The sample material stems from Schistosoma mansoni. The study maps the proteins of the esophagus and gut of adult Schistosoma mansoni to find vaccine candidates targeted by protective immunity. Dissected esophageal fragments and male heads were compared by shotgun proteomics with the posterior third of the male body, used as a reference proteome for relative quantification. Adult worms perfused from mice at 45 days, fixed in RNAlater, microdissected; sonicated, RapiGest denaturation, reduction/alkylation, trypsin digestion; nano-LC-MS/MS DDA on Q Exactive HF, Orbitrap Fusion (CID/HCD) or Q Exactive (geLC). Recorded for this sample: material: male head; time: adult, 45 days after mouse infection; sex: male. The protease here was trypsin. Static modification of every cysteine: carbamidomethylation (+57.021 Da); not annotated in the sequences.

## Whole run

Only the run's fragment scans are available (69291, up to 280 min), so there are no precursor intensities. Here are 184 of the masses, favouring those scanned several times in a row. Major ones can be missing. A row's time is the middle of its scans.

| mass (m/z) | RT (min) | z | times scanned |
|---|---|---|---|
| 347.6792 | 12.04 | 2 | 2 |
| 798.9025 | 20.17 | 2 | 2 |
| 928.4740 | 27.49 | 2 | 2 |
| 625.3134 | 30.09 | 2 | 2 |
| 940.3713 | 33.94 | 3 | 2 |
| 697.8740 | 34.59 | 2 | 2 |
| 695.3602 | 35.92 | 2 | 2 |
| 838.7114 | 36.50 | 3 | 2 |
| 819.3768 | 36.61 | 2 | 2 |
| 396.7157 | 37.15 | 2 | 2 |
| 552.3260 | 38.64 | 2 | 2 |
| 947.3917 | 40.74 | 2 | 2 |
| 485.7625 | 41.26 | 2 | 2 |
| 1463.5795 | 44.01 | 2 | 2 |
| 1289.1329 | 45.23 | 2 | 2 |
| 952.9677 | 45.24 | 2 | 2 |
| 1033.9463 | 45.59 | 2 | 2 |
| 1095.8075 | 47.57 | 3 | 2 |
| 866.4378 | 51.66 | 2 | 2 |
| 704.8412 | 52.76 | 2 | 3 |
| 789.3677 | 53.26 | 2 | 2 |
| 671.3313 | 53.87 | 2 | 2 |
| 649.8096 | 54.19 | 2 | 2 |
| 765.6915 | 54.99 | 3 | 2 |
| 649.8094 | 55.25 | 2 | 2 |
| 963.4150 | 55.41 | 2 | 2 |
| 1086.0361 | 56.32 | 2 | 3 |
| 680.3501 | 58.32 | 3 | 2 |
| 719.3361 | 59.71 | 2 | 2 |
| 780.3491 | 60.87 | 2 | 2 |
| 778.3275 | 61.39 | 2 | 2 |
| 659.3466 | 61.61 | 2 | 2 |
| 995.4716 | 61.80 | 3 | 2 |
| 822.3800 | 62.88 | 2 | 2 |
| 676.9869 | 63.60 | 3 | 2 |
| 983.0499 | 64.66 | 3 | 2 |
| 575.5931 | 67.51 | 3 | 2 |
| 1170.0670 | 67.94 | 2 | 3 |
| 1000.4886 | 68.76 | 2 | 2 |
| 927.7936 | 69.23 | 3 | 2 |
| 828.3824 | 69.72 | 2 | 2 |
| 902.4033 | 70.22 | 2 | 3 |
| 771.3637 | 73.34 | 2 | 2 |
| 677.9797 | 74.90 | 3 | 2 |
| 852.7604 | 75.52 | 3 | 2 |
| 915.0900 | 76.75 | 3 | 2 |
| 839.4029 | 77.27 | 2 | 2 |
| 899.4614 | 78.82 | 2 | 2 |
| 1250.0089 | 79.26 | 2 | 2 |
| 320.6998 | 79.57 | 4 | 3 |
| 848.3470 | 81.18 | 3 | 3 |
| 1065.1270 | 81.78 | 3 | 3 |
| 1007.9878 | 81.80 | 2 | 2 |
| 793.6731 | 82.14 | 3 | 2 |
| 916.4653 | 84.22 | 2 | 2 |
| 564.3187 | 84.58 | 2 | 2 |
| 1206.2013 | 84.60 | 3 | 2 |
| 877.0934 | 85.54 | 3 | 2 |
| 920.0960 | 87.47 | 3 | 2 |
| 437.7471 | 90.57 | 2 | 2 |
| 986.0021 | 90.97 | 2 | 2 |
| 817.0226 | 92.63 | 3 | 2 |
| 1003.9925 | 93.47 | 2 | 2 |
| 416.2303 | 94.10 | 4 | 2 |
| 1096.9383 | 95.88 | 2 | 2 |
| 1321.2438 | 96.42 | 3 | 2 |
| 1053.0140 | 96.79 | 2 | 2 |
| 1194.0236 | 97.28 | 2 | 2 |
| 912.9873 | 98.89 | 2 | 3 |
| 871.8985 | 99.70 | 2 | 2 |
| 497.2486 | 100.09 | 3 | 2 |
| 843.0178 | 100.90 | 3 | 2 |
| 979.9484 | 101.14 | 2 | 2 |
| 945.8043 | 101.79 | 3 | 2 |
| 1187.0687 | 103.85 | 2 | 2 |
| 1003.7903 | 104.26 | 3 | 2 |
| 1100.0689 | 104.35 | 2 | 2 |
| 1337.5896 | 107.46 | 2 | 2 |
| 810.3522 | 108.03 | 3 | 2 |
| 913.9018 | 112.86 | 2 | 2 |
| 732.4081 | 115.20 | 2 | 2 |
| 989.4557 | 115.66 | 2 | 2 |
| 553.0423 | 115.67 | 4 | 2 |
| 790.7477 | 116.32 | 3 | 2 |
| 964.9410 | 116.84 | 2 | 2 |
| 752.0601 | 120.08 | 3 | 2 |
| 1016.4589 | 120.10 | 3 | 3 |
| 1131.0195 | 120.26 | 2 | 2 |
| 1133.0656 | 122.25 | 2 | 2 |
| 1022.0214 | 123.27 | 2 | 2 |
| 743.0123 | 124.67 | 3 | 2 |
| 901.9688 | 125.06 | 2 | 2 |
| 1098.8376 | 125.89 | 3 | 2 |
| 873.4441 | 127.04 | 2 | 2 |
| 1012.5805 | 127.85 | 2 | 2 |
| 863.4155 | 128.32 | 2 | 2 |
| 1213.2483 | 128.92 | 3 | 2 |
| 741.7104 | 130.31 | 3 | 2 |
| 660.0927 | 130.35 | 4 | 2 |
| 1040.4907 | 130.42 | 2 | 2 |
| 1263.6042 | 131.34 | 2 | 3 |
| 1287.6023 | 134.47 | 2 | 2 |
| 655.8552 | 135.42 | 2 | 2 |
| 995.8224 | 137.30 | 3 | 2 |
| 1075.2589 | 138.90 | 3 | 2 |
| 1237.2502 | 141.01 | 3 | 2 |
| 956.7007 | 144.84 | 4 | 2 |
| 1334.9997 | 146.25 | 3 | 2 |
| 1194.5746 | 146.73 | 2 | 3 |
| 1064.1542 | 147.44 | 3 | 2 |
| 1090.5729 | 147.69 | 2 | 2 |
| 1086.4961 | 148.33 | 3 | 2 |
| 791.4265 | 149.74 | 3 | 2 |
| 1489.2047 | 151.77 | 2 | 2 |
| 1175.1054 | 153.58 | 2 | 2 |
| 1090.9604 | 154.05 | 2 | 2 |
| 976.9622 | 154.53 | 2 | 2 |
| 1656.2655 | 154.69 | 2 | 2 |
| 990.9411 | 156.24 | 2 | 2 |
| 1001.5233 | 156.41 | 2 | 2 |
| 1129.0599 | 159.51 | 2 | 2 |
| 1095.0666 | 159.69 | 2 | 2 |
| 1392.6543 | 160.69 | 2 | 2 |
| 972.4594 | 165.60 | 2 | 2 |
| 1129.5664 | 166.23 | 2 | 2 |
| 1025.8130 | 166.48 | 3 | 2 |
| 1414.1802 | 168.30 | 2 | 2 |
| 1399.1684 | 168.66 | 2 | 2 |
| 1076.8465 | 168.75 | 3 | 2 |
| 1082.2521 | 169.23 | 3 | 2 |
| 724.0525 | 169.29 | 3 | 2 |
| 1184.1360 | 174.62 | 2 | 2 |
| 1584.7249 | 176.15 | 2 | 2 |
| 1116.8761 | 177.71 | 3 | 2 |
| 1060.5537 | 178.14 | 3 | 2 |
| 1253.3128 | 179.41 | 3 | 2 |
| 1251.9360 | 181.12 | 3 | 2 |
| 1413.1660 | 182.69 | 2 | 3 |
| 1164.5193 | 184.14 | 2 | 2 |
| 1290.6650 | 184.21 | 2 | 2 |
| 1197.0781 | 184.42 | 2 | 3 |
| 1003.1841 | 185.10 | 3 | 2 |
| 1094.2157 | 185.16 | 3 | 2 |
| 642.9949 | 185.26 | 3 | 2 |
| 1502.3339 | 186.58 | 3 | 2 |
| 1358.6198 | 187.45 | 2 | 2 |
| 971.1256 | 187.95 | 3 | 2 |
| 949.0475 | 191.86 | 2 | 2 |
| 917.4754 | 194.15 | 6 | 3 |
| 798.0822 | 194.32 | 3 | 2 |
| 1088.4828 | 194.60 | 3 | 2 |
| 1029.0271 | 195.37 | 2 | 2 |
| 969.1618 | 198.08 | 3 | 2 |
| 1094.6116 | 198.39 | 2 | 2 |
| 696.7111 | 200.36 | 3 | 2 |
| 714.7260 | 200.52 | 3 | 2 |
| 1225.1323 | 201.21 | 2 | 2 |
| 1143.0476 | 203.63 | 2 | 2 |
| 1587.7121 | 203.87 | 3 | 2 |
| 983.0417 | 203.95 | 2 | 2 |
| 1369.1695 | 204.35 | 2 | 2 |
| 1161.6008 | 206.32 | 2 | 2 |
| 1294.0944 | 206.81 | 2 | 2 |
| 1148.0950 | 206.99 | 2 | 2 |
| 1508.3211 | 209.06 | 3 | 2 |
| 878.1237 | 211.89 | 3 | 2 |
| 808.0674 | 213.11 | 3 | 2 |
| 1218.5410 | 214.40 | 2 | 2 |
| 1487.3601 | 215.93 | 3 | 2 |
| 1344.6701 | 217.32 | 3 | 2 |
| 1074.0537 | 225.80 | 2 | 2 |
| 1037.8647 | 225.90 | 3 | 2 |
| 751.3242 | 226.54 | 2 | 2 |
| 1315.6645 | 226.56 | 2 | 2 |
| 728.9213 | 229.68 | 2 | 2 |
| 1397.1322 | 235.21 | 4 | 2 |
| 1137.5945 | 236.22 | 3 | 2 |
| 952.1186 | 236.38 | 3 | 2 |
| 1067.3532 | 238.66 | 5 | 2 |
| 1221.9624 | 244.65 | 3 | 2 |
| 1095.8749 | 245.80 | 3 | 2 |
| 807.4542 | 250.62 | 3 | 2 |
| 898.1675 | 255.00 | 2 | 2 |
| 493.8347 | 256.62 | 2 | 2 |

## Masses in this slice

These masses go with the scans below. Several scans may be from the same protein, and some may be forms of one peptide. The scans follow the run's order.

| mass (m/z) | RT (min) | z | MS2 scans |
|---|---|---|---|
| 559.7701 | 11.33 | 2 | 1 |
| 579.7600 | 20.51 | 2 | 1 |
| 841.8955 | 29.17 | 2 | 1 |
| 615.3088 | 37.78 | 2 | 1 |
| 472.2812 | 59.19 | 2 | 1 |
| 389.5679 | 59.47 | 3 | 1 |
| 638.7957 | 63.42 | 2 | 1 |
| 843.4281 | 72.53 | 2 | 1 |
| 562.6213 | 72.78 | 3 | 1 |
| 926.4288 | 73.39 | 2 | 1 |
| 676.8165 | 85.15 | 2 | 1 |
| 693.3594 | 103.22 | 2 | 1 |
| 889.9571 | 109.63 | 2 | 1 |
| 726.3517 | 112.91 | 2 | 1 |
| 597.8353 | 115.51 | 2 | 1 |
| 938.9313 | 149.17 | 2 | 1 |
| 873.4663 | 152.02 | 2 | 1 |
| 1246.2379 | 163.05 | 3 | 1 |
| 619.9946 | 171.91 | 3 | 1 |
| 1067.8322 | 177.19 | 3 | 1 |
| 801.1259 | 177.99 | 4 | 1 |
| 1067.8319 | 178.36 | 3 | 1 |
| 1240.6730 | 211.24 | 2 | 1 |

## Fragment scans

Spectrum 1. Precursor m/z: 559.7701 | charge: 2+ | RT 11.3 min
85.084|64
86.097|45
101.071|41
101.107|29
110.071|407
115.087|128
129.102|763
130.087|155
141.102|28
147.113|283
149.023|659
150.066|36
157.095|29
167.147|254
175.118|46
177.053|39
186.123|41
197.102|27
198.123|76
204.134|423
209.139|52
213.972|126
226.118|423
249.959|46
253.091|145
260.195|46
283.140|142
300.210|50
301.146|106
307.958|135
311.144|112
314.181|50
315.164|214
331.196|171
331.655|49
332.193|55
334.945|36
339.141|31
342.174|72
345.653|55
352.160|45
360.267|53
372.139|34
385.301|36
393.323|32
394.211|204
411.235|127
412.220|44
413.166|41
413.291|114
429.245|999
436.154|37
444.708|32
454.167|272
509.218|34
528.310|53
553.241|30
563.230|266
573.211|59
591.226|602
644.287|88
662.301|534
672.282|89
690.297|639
Top hit: GGSHDHVPQGK
P(correct): 0.99
Competing matches: none
Source protein: Vesicle-fusing ATPase (G4VMW9)
What each peak is: 101.071 is imm Q; 101.107 is imm K; 110.071 is imm H; 129.102 is y1-18; 130.087 is y1-17; 147.113 is y1; 186.123 is y2-18; 198.123 is int PQ-28; 204.134 is y2; 226.118 is int PQ; 253.091 is int HD; 283.140 is int PQG; 311.144 is a4; 314.181 is y3-18; 315.164 is y3-17; 332.193 is y3; 339.141 is b4; 345.653 is b7^2; 352.160 is int DHV; 411.235 is y4-18; 412.220 is y4-17; 429.245 is y4; 436.154 is b5-18; 454.167 is b5; 528.310 is y5; 563.230 is a6; 573.211 is b6-18; 591.226 is b6; 662.301 is a7; 672.282 is b7-18; 690.297 is b7

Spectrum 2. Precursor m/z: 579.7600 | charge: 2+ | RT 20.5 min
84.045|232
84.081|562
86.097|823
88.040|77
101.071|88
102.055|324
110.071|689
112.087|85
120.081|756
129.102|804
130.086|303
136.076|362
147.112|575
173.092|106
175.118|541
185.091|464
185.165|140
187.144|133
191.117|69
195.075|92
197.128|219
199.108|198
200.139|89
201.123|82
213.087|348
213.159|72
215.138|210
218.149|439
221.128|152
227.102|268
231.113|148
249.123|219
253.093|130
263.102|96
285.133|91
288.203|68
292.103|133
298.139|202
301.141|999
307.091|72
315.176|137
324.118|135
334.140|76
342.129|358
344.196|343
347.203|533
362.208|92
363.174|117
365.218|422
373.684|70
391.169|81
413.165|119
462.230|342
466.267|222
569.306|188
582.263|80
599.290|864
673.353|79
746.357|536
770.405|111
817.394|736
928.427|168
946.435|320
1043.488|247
Top hit: DPEAFHDTAR
P(correct): 0.99
Competing matches: none
Source protein: E2 NEDD8-conjugating enzyme (G4VHA9)
What each peak is: 84.045 is imm E-18; 88.040 is a1; 102.055 is imm E; 110.071 is imm H; 112.087 is imm R-17; 120.081 is imm F; 173.092 is int TA; 175.118 is y1; 185.091 is a2; 195.075 is b2-18; 199.108 is int PE-28; 213.087 is b2; 227.102 is int PE; 253.093 is int HD; 285.133 is int FH; 298.139 is int PEA; 324.118 is b3-18; 342.129 is b3; 347.203 is y3; 373.684 is y6^2; 413.165 is b4; 462.230 is y4; 582.263 is y5-17; 599.290 is y5; 746.357 is y6; 817.394 is y7; 928.427 is y8-18; 946.435 is y8; 1043.488 is y9

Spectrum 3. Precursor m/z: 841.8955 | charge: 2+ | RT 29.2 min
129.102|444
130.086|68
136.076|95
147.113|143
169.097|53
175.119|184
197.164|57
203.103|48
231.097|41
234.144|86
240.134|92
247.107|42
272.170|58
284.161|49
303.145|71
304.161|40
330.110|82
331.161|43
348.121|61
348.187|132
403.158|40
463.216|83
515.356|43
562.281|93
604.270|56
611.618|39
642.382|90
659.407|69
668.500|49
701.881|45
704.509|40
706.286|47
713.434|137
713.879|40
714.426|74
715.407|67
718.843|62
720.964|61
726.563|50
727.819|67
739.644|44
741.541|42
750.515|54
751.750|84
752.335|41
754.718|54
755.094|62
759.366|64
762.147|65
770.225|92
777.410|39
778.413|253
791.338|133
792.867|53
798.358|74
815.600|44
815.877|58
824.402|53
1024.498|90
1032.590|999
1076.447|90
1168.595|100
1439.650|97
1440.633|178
Top hit: KLSTLSM[Oxidation]DGGDVDNSK
P(correct): 0.90
Competing matches: none
Source protein: Vesicle-fusing ATPase (G4VMW9)
What each peak is: 129.102 is y1-18; 130.086 is y1-17; 147.113 is y1; 234.144 is y2; 331.161 is y3-17; 348.187 is y3; 463.216 is y4; 562.281 is y5; 777.410 is b7; 1076.447 is y11-64

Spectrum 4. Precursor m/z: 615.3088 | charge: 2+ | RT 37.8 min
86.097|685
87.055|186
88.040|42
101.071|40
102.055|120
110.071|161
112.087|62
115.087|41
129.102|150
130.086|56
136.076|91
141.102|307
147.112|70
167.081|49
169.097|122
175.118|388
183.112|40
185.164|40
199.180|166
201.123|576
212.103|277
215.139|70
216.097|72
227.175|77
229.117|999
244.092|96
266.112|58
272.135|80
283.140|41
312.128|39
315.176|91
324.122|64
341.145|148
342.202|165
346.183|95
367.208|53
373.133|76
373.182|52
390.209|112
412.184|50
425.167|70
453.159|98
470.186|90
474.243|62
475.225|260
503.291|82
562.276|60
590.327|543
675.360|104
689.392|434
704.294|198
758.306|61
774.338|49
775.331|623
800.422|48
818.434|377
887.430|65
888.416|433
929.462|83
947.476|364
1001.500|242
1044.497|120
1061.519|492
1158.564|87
Top hit: APNEEVSLTNR
P(correct): 0.99
Competing matches: none
Source protein: Vesicle-fusing ATPase (G4VMW9)
What each peak is: 86.097 is imm L/I; 87.055 is imm N; 102.055 is imm E; 112.087 is imm R-17; 141.102 is a2; 169.097 is b2; 175.118 is y1; 183.112 is int SL-18; 201.123 is int SL; 212.103 is int PN; 215.139 is int LT; 216.097 is int TN; 229.117 is int EV; 244.092 is int NE; 266.112 is b3-17; 272.135 is y2-17; 283.140 is b3; 341.145 is int PNE; 373.133 is int NEE; 373.182 is y3-17; 390.209 is y3; 412.184 is b4; 470.186 is int PNEE; 474.243 is y8^2; 503.291 is y4; 590.327 is y5; 689.392 is y6; 800.422 is y7-18; 818.434 is y7; 929.462 is y8-18; 947.476 is y8; 1044.497 is y9-17; 1061.519 is y9; 1158.564 is y10

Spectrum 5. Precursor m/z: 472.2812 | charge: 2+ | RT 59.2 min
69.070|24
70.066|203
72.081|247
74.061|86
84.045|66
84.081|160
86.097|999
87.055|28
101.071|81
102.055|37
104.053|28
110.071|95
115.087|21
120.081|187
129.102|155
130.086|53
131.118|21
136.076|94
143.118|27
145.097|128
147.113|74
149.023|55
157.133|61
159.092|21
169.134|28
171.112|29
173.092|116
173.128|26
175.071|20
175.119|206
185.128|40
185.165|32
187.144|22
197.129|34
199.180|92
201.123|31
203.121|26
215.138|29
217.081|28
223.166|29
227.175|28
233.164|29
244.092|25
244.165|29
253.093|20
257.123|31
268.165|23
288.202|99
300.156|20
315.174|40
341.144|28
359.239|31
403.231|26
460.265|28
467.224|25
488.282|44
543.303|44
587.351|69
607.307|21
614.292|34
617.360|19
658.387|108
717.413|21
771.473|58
Top hit: TALAVEIAR
P(correct): 0.99
Competing matches: none
Source protein: Vesicle-fusing ATPase (G4VMW9)
What each peak is: 72.081 is imm V; 74.061 is a1; 84.045 is imm E-18; 86.097 is imm L/I; 102.055 is imm E; 143.118 is int AV-28; 145.097 is a2; 157.133 is int AL-28; 171.112 is int AV; 173.092 is b2; 175.119 is y1; 185.128 is int AL; 268.165 is b3-18; 300.156 is int AVE; 359.239 is y3; 488.282 is y4; 587.351 is y5; 658.387 is y6; 771.473 is y7

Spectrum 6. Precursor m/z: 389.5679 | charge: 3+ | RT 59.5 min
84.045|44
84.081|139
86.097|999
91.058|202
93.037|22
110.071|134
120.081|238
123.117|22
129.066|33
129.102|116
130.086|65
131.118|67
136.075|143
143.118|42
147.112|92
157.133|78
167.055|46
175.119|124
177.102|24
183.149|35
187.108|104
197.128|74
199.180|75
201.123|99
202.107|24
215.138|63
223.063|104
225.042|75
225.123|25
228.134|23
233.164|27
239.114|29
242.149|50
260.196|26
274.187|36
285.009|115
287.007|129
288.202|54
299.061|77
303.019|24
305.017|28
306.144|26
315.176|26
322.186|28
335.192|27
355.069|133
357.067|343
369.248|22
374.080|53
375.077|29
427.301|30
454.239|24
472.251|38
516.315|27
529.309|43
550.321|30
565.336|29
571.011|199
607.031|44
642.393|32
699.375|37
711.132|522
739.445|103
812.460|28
Top hit: LQILNIHTSK
P(correct): 0.99
Competing matches: none
Source protein: Vesicle-fusing ATPase (G4VMW9)
What each peak is: 84.045 is imm Q-17; 84.081 is imm K-17; 86.097 is imm L/I; 110.071 is imm H; 129.102 is y1-18; 130.086 is y1-17; 147.112 is y1; 225.123 is b2-17; 242.149 is b2; 335.192 is y3; 454.239 is y4-18; 472.251 is y4; 565.336 is b5-17; 699.375 is y6; 812.460 is y7

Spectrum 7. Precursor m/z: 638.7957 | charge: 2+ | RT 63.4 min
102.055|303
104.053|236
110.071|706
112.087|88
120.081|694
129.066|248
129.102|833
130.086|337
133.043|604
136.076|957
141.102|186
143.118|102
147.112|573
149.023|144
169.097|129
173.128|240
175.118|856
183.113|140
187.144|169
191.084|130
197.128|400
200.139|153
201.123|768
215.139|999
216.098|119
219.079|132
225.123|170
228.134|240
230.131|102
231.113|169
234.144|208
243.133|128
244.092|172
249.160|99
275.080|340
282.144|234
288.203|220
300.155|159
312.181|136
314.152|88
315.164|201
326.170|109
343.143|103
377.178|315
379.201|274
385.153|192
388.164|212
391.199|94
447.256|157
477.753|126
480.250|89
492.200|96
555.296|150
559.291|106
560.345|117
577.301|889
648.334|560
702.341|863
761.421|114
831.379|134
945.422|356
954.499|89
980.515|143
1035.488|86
Top hit: MSINEPLDSDR
P(correct): 0.99
Competing matches: none
Source protein: Vesicle-fusing ATPase (G4VMW9)
What each peak is: 102.055 is imm E; 104.053 is imm M; 112.087 is imm R-17; 175.118 is y1; 191.084 is a2; 219.079 is b2; 314.152 is b3-18; 377.178 is y3; 492.200 is y4; 702.341 is y6; 831.379 is y7; 945.422 is y8
Probably co-isolated: EICNLAPTTMK [z=2] - 147.112 is y1; 243.133 is b2; 379.201 is y3; 480.250 is y4; 577.301 is y5; 648.334 is y6; 761.421 is y7; 1035.488 is y9

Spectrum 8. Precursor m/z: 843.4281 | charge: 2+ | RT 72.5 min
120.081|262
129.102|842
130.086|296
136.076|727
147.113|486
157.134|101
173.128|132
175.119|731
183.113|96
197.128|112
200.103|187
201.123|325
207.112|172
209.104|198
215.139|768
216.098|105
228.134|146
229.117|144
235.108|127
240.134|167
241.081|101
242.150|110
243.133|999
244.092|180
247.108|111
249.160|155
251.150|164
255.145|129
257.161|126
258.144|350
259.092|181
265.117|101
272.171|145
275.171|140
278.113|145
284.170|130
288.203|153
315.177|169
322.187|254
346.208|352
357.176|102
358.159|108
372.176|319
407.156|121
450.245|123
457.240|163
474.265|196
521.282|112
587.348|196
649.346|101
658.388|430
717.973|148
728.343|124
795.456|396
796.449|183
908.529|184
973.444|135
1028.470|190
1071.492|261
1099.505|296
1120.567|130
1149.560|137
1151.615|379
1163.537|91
Top hit: LEEYNELHALQAQK
P(correct): 0.99
Competing matches: none
Source protein: ATP synthase F(0) complex subunit e, mitochondrial (G4VJN6)
What each peak is: 129.102 is y1-18; 130.086 is y1-17; 136.076 is imm Y; 147.113 is y1; 200.103 is int QA; 209.104 is int HA; 215.139 is a2; 216.098 is int NE-28; 241.081 is int EE-18; 242.150 is int LQ; 243.133 is b2; 244.092 is int NE; 251.150 is int LH; 257.161 is y2-18; 258.144 is y2-17; 259.092 is int EE; 275.171 is y2; 278.113 is int YN; 322.187 is int LHA; 346.208 is y3; 357.176 is int NEL; 372.176 is b3; 407.156 is int EYN; 450.245 is int HALQ; 457.240 is y4-17; 474.265 is y4; 587.348 is y5; 658.388 is y6; 908.529 is y8; 1028.470 is b8; 1099.505 is b9; 1151.615 is y10

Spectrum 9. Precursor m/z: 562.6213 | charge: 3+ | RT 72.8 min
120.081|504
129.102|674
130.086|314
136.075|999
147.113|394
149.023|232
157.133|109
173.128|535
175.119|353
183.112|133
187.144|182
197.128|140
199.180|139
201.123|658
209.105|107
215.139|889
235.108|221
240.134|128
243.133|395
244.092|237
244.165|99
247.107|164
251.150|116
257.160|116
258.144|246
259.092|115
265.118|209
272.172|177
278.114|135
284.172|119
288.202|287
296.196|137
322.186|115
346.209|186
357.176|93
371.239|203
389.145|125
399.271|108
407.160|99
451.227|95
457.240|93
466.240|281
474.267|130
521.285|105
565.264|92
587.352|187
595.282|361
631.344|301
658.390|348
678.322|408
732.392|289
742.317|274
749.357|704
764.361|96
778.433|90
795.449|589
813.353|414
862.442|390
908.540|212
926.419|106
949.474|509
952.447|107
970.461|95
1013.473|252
The same neutral mass as scan 8, in a different charge state and at about the same time. The peaks in common include scan 8's b2, y1, y3, y4, y5, y6 and y8.
Top hit: LEEYNELHALQAQK
P(correct): 0.99
Competing matches: none
Source protein: ATP synthase F(0) complex subunit e, mitochondrial (G4VJN6)
What each peak is: 129.102 is y1-18; 130.086 is y1-17; 136.075 is imm Y; 147.113 is y1; 215.139 is a2; 243.133 is b2; 257.160 is y2-18; 258.144 is y2-17; 322.186 is int LHA; 346.209 is y3; 357.176 is int NEL; 389.145 is int EYN-18; 407.160 is int EYN; 451.227 is int ELHA; 457.240 is y4-17; 474.267 is y4; 587.352 is y5; 658.390 is y6; 795.449 is y7; 908.540 is y8

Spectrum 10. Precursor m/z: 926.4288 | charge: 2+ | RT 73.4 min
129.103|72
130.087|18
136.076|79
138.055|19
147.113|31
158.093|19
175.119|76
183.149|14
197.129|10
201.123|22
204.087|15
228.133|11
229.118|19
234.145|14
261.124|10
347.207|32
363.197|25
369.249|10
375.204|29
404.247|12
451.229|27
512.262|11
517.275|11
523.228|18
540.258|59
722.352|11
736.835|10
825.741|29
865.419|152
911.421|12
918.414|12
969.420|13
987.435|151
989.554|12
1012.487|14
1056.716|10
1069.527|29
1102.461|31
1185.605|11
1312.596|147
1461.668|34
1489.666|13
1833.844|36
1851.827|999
Top hit: YGYRPIDFSSSSESTR
P(correct): 0.90
Competing matches: none
Source protein: Large ribosomal subunit protein uL15m (A0A3Q0KD51)
What each peak is: 136.076 is imm Y; 158.093 is y1-17; 175.119 is y1; 363.197 is y3; 512.262 is a4; 523.228 is b4-17; 540.258 is b4; 865.419 is b7; 969.420 is y9-18; 987.435 is y9; 1012.487 is b8; 1102.461 is y10; 1312.596 is y12; 1461.668 is a13; 1489.666 is b13

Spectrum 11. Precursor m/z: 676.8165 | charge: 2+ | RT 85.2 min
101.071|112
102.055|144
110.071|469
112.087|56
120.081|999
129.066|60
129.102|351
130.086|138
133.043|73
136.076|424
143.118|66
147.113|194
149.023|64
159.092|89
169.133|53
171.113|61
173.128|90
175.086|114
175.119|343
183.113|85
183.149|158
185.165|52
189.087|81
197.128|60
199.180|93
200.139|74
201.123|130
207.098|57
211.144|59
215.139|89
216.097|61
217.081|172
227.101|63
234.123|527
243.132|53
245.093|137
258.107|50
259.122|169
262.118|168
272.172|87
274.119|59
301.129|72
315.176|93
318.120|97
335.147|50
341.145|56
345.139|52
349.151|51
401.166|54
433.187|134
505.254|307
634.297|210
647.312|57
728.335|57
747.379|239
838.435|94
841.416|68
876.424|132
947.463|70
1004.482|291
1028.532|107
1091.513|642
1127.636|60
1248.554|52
Top hit: NFSGAEIEGLCR
P(correct): 0.99
Competing matches: none
Source protein: Vesicle-fusing ATPase (G4VMW9)
What each peak is: 101.071 is int GA-28; 102.055 is imm E; 112.087 is imm R-17; 120.081 is imm F; 129.066 is int GA; 133.043 is imm C(cam); 143.118 is int GL-28; 171.113 is int GL; 175.119 is y1; 215.139 is int EI-28; 216.097 is int SGA; 234.123 is a2; 243.132 is int EI; 245.093 is b2-17; 258.107 is int GAE; 262.118 is b2; 274.119 is int LC; 318.120 is y2-17; 335.147 is y2; 345.139 is int SGAE; 349.151 is b3; 505.254 is y4; 634.297 is y5; 747.379 is y6; 876.424 is y7; 947.463 is y8; 1004.482 is y9; 1091.513 is y10

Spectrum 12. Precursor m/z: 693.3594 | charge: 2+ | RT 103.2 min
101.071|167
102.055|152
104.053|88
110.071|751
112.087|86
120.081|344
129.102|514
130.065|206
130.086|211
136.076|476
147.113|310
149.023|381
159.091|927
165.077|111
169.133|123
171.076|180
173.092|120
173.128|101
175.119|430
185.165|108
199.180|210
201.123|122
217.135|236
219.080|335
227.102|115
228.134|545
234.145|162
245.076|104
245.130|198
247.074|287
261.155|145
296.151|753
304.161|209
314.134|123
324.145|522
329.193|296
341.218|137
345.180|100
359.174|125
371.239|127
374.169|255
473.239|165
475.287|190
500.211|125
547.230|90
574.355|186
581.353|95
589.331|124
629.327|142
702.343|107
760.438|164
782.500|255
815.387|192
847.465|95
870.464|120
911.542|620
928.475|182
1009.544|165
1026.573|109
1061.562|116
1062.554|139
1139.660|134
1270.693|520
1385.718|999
Top hit: DMIDEALLRPGR
P(correct): 0.90
Competing matches: none
Source protein: Vesicle-fusing ATPase (G4VMW9)
What each peak is: 102.055 is imm E; 104.053 is imm M; 112.087 is imm R-17; 175.119 is y1; 219.080 is a2; 247.074 is b2; 329.193 is y3; 581.353 is y5-17; 782.500 is y7; 911.542 is y8; 1009.544 is y9-17; 1026.573 is y9; 1139.660 is y10; 1270.693 is y11; 1385.718 is precursor

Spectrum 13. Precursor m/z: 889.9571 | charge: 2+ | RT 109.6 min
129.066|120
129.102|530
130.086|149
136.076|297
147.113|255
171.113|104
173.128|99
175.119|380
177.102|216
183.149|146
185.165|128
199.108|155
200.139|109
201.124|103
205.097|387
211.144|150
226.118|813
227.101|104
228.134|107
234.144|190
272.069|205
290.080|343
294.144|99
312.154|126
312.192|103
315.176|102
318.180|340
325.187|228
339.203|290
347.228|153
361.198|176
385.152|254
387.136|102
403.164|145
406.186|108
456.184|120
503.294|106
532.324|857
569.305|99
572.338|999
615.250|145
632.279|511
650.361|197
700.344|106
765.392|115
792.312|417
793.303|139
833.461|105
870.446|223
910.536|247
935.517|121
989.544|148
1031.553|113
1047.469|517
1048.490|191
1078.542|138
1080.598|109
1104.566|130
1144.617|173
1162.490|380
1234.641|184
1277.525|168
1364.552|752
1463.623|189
Top hit: ECLASAVLAVDFNNKK
P(correct): 0.90
Competing matches: none
Source protein: Vesicle-fusing ATPase (G4VMW9)
What each peak is: 129.102 is y1-18; 130.086 is y1-17; 147.113 is y1; 272.069 is b2-18; 290.080 is b2; 385.152 is b3-18; 403.164 is b3; 503.294 is y4; 650.361 is y5; 765.392 is y6; 1031.553 is y9-17

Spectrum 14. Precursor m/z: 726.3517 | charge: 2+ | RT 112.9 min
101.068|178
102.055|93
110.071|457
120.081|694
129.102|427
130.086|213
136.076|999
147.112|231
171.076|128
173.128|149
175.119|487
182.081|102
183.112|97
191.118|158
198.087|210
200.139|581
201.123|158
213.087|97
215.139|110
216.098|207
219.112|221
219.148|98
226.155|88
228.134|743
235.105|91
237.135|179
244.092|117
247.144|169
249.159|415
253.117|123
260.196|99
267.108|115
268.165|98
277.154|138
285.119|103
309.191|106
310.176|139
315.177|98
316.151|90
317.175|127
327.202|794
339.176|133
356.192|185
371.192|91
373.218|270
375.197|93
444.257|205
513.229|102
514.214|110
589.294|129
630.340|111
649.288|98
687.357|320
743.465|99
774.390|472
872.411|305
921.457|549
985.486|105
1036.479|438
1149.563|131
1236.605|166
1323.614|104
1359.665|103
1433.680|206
Top hit: QSSLDFSGWAPTR
P(correct): 0.99
Competing matches: none
Source protein: E2 NEDD8-conjugating enzyme (G4VHA9)
What each peak is: 120.081 is imm F; 175.119 is y1; 198.087 is b2-18; 216.098 is b2; 285.119 is b3-18; 316.151 is int SLD; 356.192 is y3-17; 373.218 is y3; 444.257 is y4; 513.229 is b5-18; 514.214 is b5-17; 630.340 is y5; 687.357 is y6; 774.390 is y7; 921.457 is y8; 1036.479 is y9; 1149.563 is y10; 1236.605 is y11

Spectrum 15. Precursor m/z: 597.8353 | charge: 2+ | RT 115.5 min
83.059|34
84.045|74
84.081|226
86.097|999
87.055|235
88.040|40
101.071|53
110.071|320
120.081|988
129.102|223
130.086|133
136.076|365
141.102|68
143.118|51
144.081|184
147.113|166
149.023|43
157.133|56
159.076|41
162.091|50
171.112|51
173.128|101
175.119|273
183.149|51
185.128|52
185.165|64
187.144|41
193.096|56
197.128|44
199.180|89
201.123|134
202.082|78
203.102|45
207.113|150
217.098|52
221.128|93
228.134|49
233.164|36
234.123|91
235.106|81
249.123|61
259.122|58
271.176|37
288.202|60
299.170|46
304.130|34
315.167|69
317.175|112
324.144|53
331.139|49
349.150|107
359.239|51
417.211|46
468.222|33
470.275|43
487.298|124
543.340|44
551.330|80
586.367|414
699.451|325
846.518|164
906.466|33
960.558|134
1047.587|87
Top hit: FSNFIVQAIR
P(correct): 0.99
Competing matches: none
Source protein: Vesicle-fusing ATPase (G4VMW9)
What each peak is: 84.045 is imm Q-17; 86.097 is imm L/I; 87.055 is imm N; 101.071 is imm Q; 120.081 is imm F; 157.133 is int AI-28; 175.119 is y1; 185.128 is int AI; 202.082 is int SN; 207.113 is a2; 217.098 is b2-18; 228.134 is int VQ; 235.106 is b2; 271.176 is y2-17; 288.202 is y2; 299.170 is int VQA; 331.139 is b3-18; 349.150 is b3; 359.239 is y3; 470.275 is y4-17; 487.298 is y4; 586.367 is y5; 699.451 is y6; 846.518 is y7; 960.558 is y8; 1047.587 is y9

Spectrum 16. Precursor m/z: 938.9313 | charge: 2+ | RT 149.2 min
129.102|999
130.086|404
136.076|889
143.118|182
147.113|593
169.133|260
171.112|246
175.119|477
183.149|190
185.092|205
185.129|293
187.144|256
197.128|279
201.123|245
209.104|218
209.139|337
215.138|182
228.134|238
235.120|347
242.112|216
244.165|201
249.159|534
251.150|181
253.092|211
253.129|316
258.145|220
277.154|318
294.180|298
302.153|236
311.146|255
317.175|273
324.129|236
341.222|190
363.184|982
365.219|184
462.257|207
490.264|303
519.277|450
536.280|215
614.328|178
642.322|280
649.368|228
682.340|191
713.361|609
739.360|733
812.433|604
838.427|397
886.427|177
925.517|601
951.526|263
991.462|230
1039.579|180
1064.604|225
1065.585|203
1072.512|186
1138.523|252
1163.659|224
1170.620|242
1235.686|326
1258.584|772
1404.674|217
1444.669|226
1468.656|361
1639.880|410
Top hit: GIMMWGESVSHALDMGR
P(correct): 0.99
Competing matches: none
Source protein: Vesicle-fusing ATPase (G4VMW9)
What each peak is: 143.118 is a2; 171.112 is b2; 175.119 is y1; 302.153 is b3; 363.184 is y3; 886.427 is y8; 1072.512 is y10; 1258.584 is y12; 1444.669 is y13
Probably co-isolated: YLLDHAVLLVGYGVSEK [z=2] - 147.113 is y1; 277.154 is b2; 462.257 is y4; 519.277 is y5; 642.322 is b5; 682.340 is y6; 713.361 is b6; 739.360 is y7; 812.433 is b7; 838.427 is y8; 925.517 is b8; 1064.604 is y10

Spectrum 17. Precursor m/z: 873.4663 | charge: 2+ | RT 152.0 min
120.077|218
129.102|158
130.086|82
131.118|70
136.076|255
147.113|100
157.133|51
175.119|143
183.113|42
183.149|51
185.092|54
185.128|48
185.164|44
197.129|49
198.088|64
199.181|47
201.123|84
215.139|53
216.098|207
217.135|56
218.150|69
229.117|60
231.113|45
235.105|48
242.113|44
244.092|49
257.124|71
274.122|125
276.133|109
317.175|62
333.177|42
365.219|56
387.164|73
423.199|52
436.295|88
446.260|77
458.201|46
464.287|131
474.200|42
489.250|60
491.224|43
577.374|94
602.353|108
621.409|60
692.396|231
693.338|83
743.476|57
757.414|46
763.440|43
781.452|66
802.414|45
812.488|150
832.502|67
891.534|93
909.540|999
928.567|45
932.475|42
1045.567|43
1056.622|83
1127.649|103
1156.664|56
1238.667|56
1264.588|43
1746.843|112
Top hit: GASQFQAFPPLGVLDAK
P(correct): 0.99
Competing matches: none
Source protein: Large ribosomal subunit protein uL15m (A0A3Q0KD51)
What each peak is: 129.102 is y1-18; 130.086 is y1-17; 147.113 is y1; 198.088 is b3-18; 201.123 is y2-17; 216.098 is b3; 218.150 is y2; 229.117 is int LD; 276.133 is int QF; 333.177 is y3; 365.219 is int PPLG; 446.260 is y4; 464.287 is int PPLGV; 474.200 is b5-17; 491.224 is b5; 577.374 is int PPLGVL; 602.353 is y6; 812.488 is y8; 891.534 is y9-18; 909.540 is y9; 1127.649 is y11; 1238.667 is y12-17

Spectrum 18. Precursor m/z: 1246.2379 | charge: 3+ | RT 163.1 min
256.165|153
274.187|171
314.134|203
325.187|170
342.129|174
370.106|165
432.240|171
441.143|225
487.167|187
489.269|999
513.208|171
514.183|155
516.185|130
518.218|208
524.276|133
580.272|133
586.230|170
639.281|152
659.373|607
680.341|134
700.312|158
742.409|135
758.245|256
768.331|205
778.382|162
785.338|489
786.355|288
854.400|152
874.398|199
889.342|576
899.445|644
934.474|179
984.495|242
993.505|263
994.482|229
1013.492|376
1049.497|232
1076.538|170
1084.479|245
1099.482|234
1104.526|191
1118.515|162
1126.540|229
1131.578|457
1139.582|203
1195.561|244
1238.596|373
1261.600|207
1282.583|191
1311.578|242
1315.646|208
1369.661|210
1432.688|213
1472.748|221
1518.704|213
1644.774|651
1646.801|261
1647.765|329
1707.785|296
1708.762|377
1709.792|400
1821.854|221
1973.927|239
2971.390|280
Top hit: AALDDDGASSIGGGGGYHSIINPNWDFN[Deamidated]QM[Oxidation]GIGGLDK
P(correct): 0.50
Competing matches: AALDDDGASSIGGGGGYHSIINPNWDFNQM[Oxidation]GIGGLDK via the M+1 peak, 0.10
A deamidated peptide is hard to tell from a heavier isotope of the unmodified one.
Source protein: Vesicle-fusing ATPase (G4VMW9), if the peptide is right
What each peak is for the first candidate: 256.165 is b3; 432.240 is y4; 489.269 is y5; 659.373 is y7; 742.409 is y8-64; 934.474 is y9; 1049.497 is y10; 1311.578 is y12; 1644.774 is y15-64; 1708.762 is y15

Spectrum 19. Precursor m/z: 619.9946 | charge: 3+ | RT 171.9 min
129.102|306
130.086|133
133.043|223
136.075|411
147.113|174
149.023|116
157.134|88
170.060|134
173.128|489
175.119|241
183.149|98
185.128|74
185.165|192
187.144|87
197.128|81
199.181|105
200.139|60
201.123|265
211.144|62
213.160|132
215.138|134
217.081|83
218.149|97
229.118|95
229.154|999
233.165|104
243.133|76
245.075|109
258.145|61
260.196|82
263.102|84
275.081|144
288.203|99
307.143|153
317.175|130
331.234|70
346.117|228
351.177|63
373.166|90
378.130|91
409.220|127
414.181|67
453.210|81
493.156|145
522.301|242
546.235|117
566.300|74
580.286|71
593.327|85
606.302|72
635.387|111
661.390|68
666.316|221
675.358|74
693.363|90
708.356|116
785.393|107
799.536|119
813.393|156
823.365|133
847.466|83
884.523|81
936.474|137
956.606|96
Top hit: SALHIIIFDEIDAICK
P(correct): 0.90
Competing matches: none
Source protein: Vesicle-fusing ATPase (G4VMW9)
What each peak is: 129.102 is y1-18; 130.086 is y1-17; 133.043 is imm C(cam); 147.113 is y1; 307.143 is y2; 409.220 is b4; 522.301 is b5; 635.387 is b6; 675.358 is b12-18^2; 785.393 is y13-17^2

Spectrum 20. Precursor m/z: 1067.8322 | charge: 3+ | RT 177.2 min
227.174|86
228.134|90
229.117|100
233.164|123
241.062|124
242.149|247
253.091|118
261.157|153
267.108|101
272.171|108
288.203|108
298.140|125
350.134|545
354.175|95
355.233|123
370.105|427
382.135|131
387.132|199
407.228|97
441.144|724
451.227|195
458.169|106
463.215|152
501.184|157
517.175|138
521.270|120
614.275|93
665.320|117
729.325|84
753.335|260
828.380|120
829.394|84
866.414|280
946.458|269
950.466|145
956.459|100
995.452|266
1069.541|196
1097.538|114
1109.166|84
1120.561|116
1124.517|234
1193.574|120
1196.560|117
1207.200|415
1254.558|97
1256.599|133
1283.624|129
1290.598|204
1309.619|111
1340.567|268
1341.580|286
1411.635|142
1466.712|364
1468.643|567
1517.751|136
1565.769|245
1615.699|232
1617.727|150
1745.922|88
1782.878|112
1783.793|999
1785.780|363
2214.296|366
Top hit: SDFLYALEHDVKPAFGASEEELSCYAPR
P(correct): 0.99
Competing matches: none
Source protein: Vesicle-fusing ATPase (G4VMW9)
What each peak is: 272.171 is y2; 350.134 is b3; 382.135 is int EHD; 451.227 is int ALEH; 463.215 is b4; 753.335 is y6; 866.414 is y7; 956.459 is y17^2; 995.452 is y8; 1124.517 is y9; 1196.560 is y21^2; 1290.598 is b11; 1340.567 is y11; 1341.580 is y11 isotope; 1411.635 is y12; 1468.643 is y13; 1615.699 is y14; 1783.793 is y16

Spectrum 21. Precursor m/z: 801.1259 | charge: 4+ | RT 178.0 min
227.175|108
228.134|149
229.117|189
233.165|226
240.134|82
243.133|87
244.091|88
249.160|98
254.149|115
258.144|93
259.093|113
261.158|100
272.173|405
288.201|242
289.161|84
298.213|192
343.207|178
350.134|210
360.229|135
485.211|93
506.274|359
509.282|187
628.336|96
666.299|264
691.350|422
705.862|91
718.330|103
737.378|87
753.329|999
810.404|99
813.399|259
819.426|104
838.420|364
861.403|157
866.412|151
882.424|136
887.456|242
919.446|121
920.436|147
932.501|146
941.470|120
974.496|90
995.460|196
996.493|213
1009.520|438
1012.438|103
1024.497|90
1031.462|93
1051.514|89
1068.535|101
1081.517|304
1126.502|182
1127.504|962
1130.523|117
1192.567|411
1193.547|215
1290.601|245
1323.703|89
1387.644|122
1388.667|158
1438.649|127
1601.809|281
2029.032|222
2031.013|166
The same neutral mass as scan 20, at another charge. The peaks in common include scan 20's b3, b11, y2, y6, y7 and y8.
Top hit: SDFLYALEHDVKPAFGASEEELSCYAPR
P(correct): 0.90
Competing matches: none
Source protein: Vesicle-fusing ATPase (G4VMW9)
What each peak is: 272.173 is y2; 343.207 is y3; 350.134 is b3; 506.274 is y4; 666.299 is y5; 753.329 is y6; 810.404 is b7; 866.412 is y7; 995.460 is y8; 1290.601 is b11

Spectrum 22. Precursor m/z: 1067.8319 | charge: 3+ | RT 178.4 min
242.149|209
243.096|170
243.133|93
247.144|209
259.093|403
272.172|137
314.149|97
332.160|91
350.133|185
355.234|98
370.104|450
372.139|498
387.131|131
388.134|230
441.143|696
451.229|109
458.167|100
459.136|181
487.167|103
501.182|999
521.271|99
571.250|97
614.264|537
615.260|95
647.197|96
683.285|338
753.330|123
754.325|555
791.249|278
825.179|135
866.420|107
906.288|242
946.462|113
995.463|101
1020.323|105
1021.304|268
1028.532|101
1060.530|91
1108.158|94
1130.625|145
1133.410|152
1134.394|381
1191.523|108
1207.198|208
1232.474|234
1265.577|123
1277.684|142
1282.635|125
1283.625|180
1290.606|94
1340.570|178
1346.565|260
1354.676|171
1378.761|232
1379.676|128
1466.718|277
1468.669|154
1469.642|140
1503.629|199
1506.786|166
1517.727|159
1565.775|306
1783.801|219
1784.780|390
The same neutral mass as scan 21, in a different charge state and at about the same time. The peaks in common include scan 21's b3, b11, y2, y6, y7 and y8.
Top hit: SDFLYALEHDVKPAFGASEEELSCYAPR
P(correct): 0.90
Competing matches: none
Source protein: Vesicle-fusing ATPase (G4VMW9)
What each peak is: 272.172 is y2; 350.133 is b3; 753.330 is y6; 866.420 is y7; 995.463 is y8; 1191.523 is b10; 1290.606 is b11; 1340.570 is y11; 1783.801 is y16

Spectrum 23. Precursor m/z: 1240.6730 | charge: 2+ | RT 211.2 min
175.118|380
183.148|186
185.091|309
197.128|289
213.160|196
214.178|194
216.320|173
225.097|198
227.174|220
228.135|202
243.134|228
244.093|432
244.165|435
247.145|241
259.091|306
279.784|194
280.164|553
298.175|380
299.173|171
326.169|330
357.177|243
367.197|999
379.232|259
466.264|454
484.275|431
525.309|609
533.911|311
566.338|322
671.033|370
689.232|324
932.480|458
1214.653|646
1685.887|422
Top hit: SPLSVVIVDNIEGLIEYNPVGPR
P(correct): 0.90
Competing matches: none
Source protein: Vesicle-fusing ATPase (G4VMW9)
What each peak is: 175.118 is y1; 185.091 is b2; 197.128 is int PV; 213.160 is int VI; 227.174 is int LI; 228.135 is int NI; 243.134 is int IE; 280.164 is b3-18; 298.175 is b3; 357.177 is int NIE; 367.197 is b4-18; 466.264 is b5-18; 484.275 is b5; 525.309 is y5; 1214.653 is y11

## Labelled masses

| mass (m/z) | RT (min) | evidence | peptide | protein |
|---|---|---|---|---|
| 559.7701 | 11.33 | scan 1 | GGSHDHVPQGK | Vesicle-fusing ATPase (G4VMW9) |
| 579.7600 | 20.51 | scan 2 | DPEAFHDTAR | E2 NEDD8-conjugating enzyme (G4VHA9) |
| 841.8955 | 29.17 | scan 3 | KLSTLSM[Oxidation]DGGDVDNSK | Vesicle-fusing ATPase (G4VMW9) |
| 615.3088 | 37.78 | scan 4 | APNEEVSLTNR | Vesicle-fusing ATPase (G4VMW9) |
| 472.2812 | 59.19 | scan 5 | TALAVEIAR | Vesicle-fusing ATPase (G4VMW9) |
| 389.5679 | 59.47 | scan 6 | LQILNIHTSK | Vesicle-fusing ATPase (G4VMW9) |
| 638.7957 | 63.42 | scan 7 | MSINEPLDSDR | Vesicle-fusing ATPase (G4VMW9) |
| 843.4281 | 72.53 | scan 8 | LEEYNELHALQAQK | ATP synthase F(0) complex subunit e, mitochondrial (G4VJN6) |
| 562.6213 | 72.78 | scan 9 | LEEYNELHALQAQK | ATP synthase F(0) complex subunit e, mitochondrial (G4VJN6) |
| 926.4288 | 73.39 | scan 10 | YGYRPIDFSSSSESTR | Large ribosomal subunit protein uL15m (A0A3Q0KD51) |
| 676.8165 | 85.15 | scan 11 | NFSGAEIEGLCR | Vesicle-fusing ATPase (G4VMW9) |
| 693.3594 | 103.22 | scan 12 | DMIDEALLRPGR | Vesicle-fusing ATPase (G4VMW9) |
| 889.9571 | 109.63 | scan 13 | ECLASAVLAVDFNNKK | Vesicle-fusing ATPase (G4VMW9) |
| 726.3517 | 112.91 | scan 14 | QSSLDFSGWAPTR | E2 NEDD8-conjugating enzyme (G4VHA9) |
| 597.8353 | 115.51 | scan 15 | FSNFIVQAIR | Vesicle-fusing ATPase (G4VMW9) |
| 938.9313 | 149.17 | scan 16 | GIMMWGESVSHALDMGR | Vesicle-fusing ATPase (G4VMW9) |
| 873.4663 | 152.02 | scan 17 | GASQFQAFPPLGVLDAK | Large ribosomal subunit protein uL15m (A0A3Q0KD51) |
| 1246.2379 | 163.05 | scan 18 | AALDDDGASSIGGGGGYHSIINPNWDFN[Deamidated]QM[Oxidation]GIGGLDK (only a guess) | Vesicle-fusing ATPase (G4VMW9), if the peptide is right |
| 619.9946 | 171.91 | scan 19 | SALHIIIFDEIDAICK | Vesicle-fusing ATPase (G4VMW9) |
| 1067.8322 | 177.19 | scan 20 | SDFLYALEHDVKPAFGASEEELSCYAPR | Vesicle-fusing ATPase (G4VMW9) |
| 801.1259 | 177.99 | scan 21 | SDFLYALEHDVKPAFGASEEELSCYAPR | Vesicle-fusing ATPase (G4VMW9) |
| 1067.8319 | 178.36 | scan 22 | SDFLYALEHDVKPAFGASEEELSCYAPR | Vesicle-fusing ATPase (G4VMW9) |
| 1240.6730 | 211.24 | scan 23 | SPLSVVIVDNIEGLIEYNPVGPR | Vesicle-fusing ATPase (G4VMW9) |

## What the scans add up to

- Scans 1, 3, 4, 5, 6, 7, 11, 12, 13, 15, 16, 19, 20, 21, 22 and 23: 14 peptides of Vesicle-fusing ATPase (G4VMW9). These scans cover residues 8-18, 46-56, 87-113, 148-163, 320-335, 377-388, 404-413, 435-446, 478-522, 552-560 and 597-629 of its 743 residues. Scan 18 may belong here too.
- Scans 2 and 14: 2 peptides of E2 NEDD8-conjugating enzyme (G4VHA9). These scans cover residues 123-135 and 169-178 of its 186 residues.
- Scans 10 and 17: 2 peptides of Large ribosomal subunit protein uL15m (A0A3Q0KD51). These scans cover residues 47-63 and 233-248 of its 291 residues.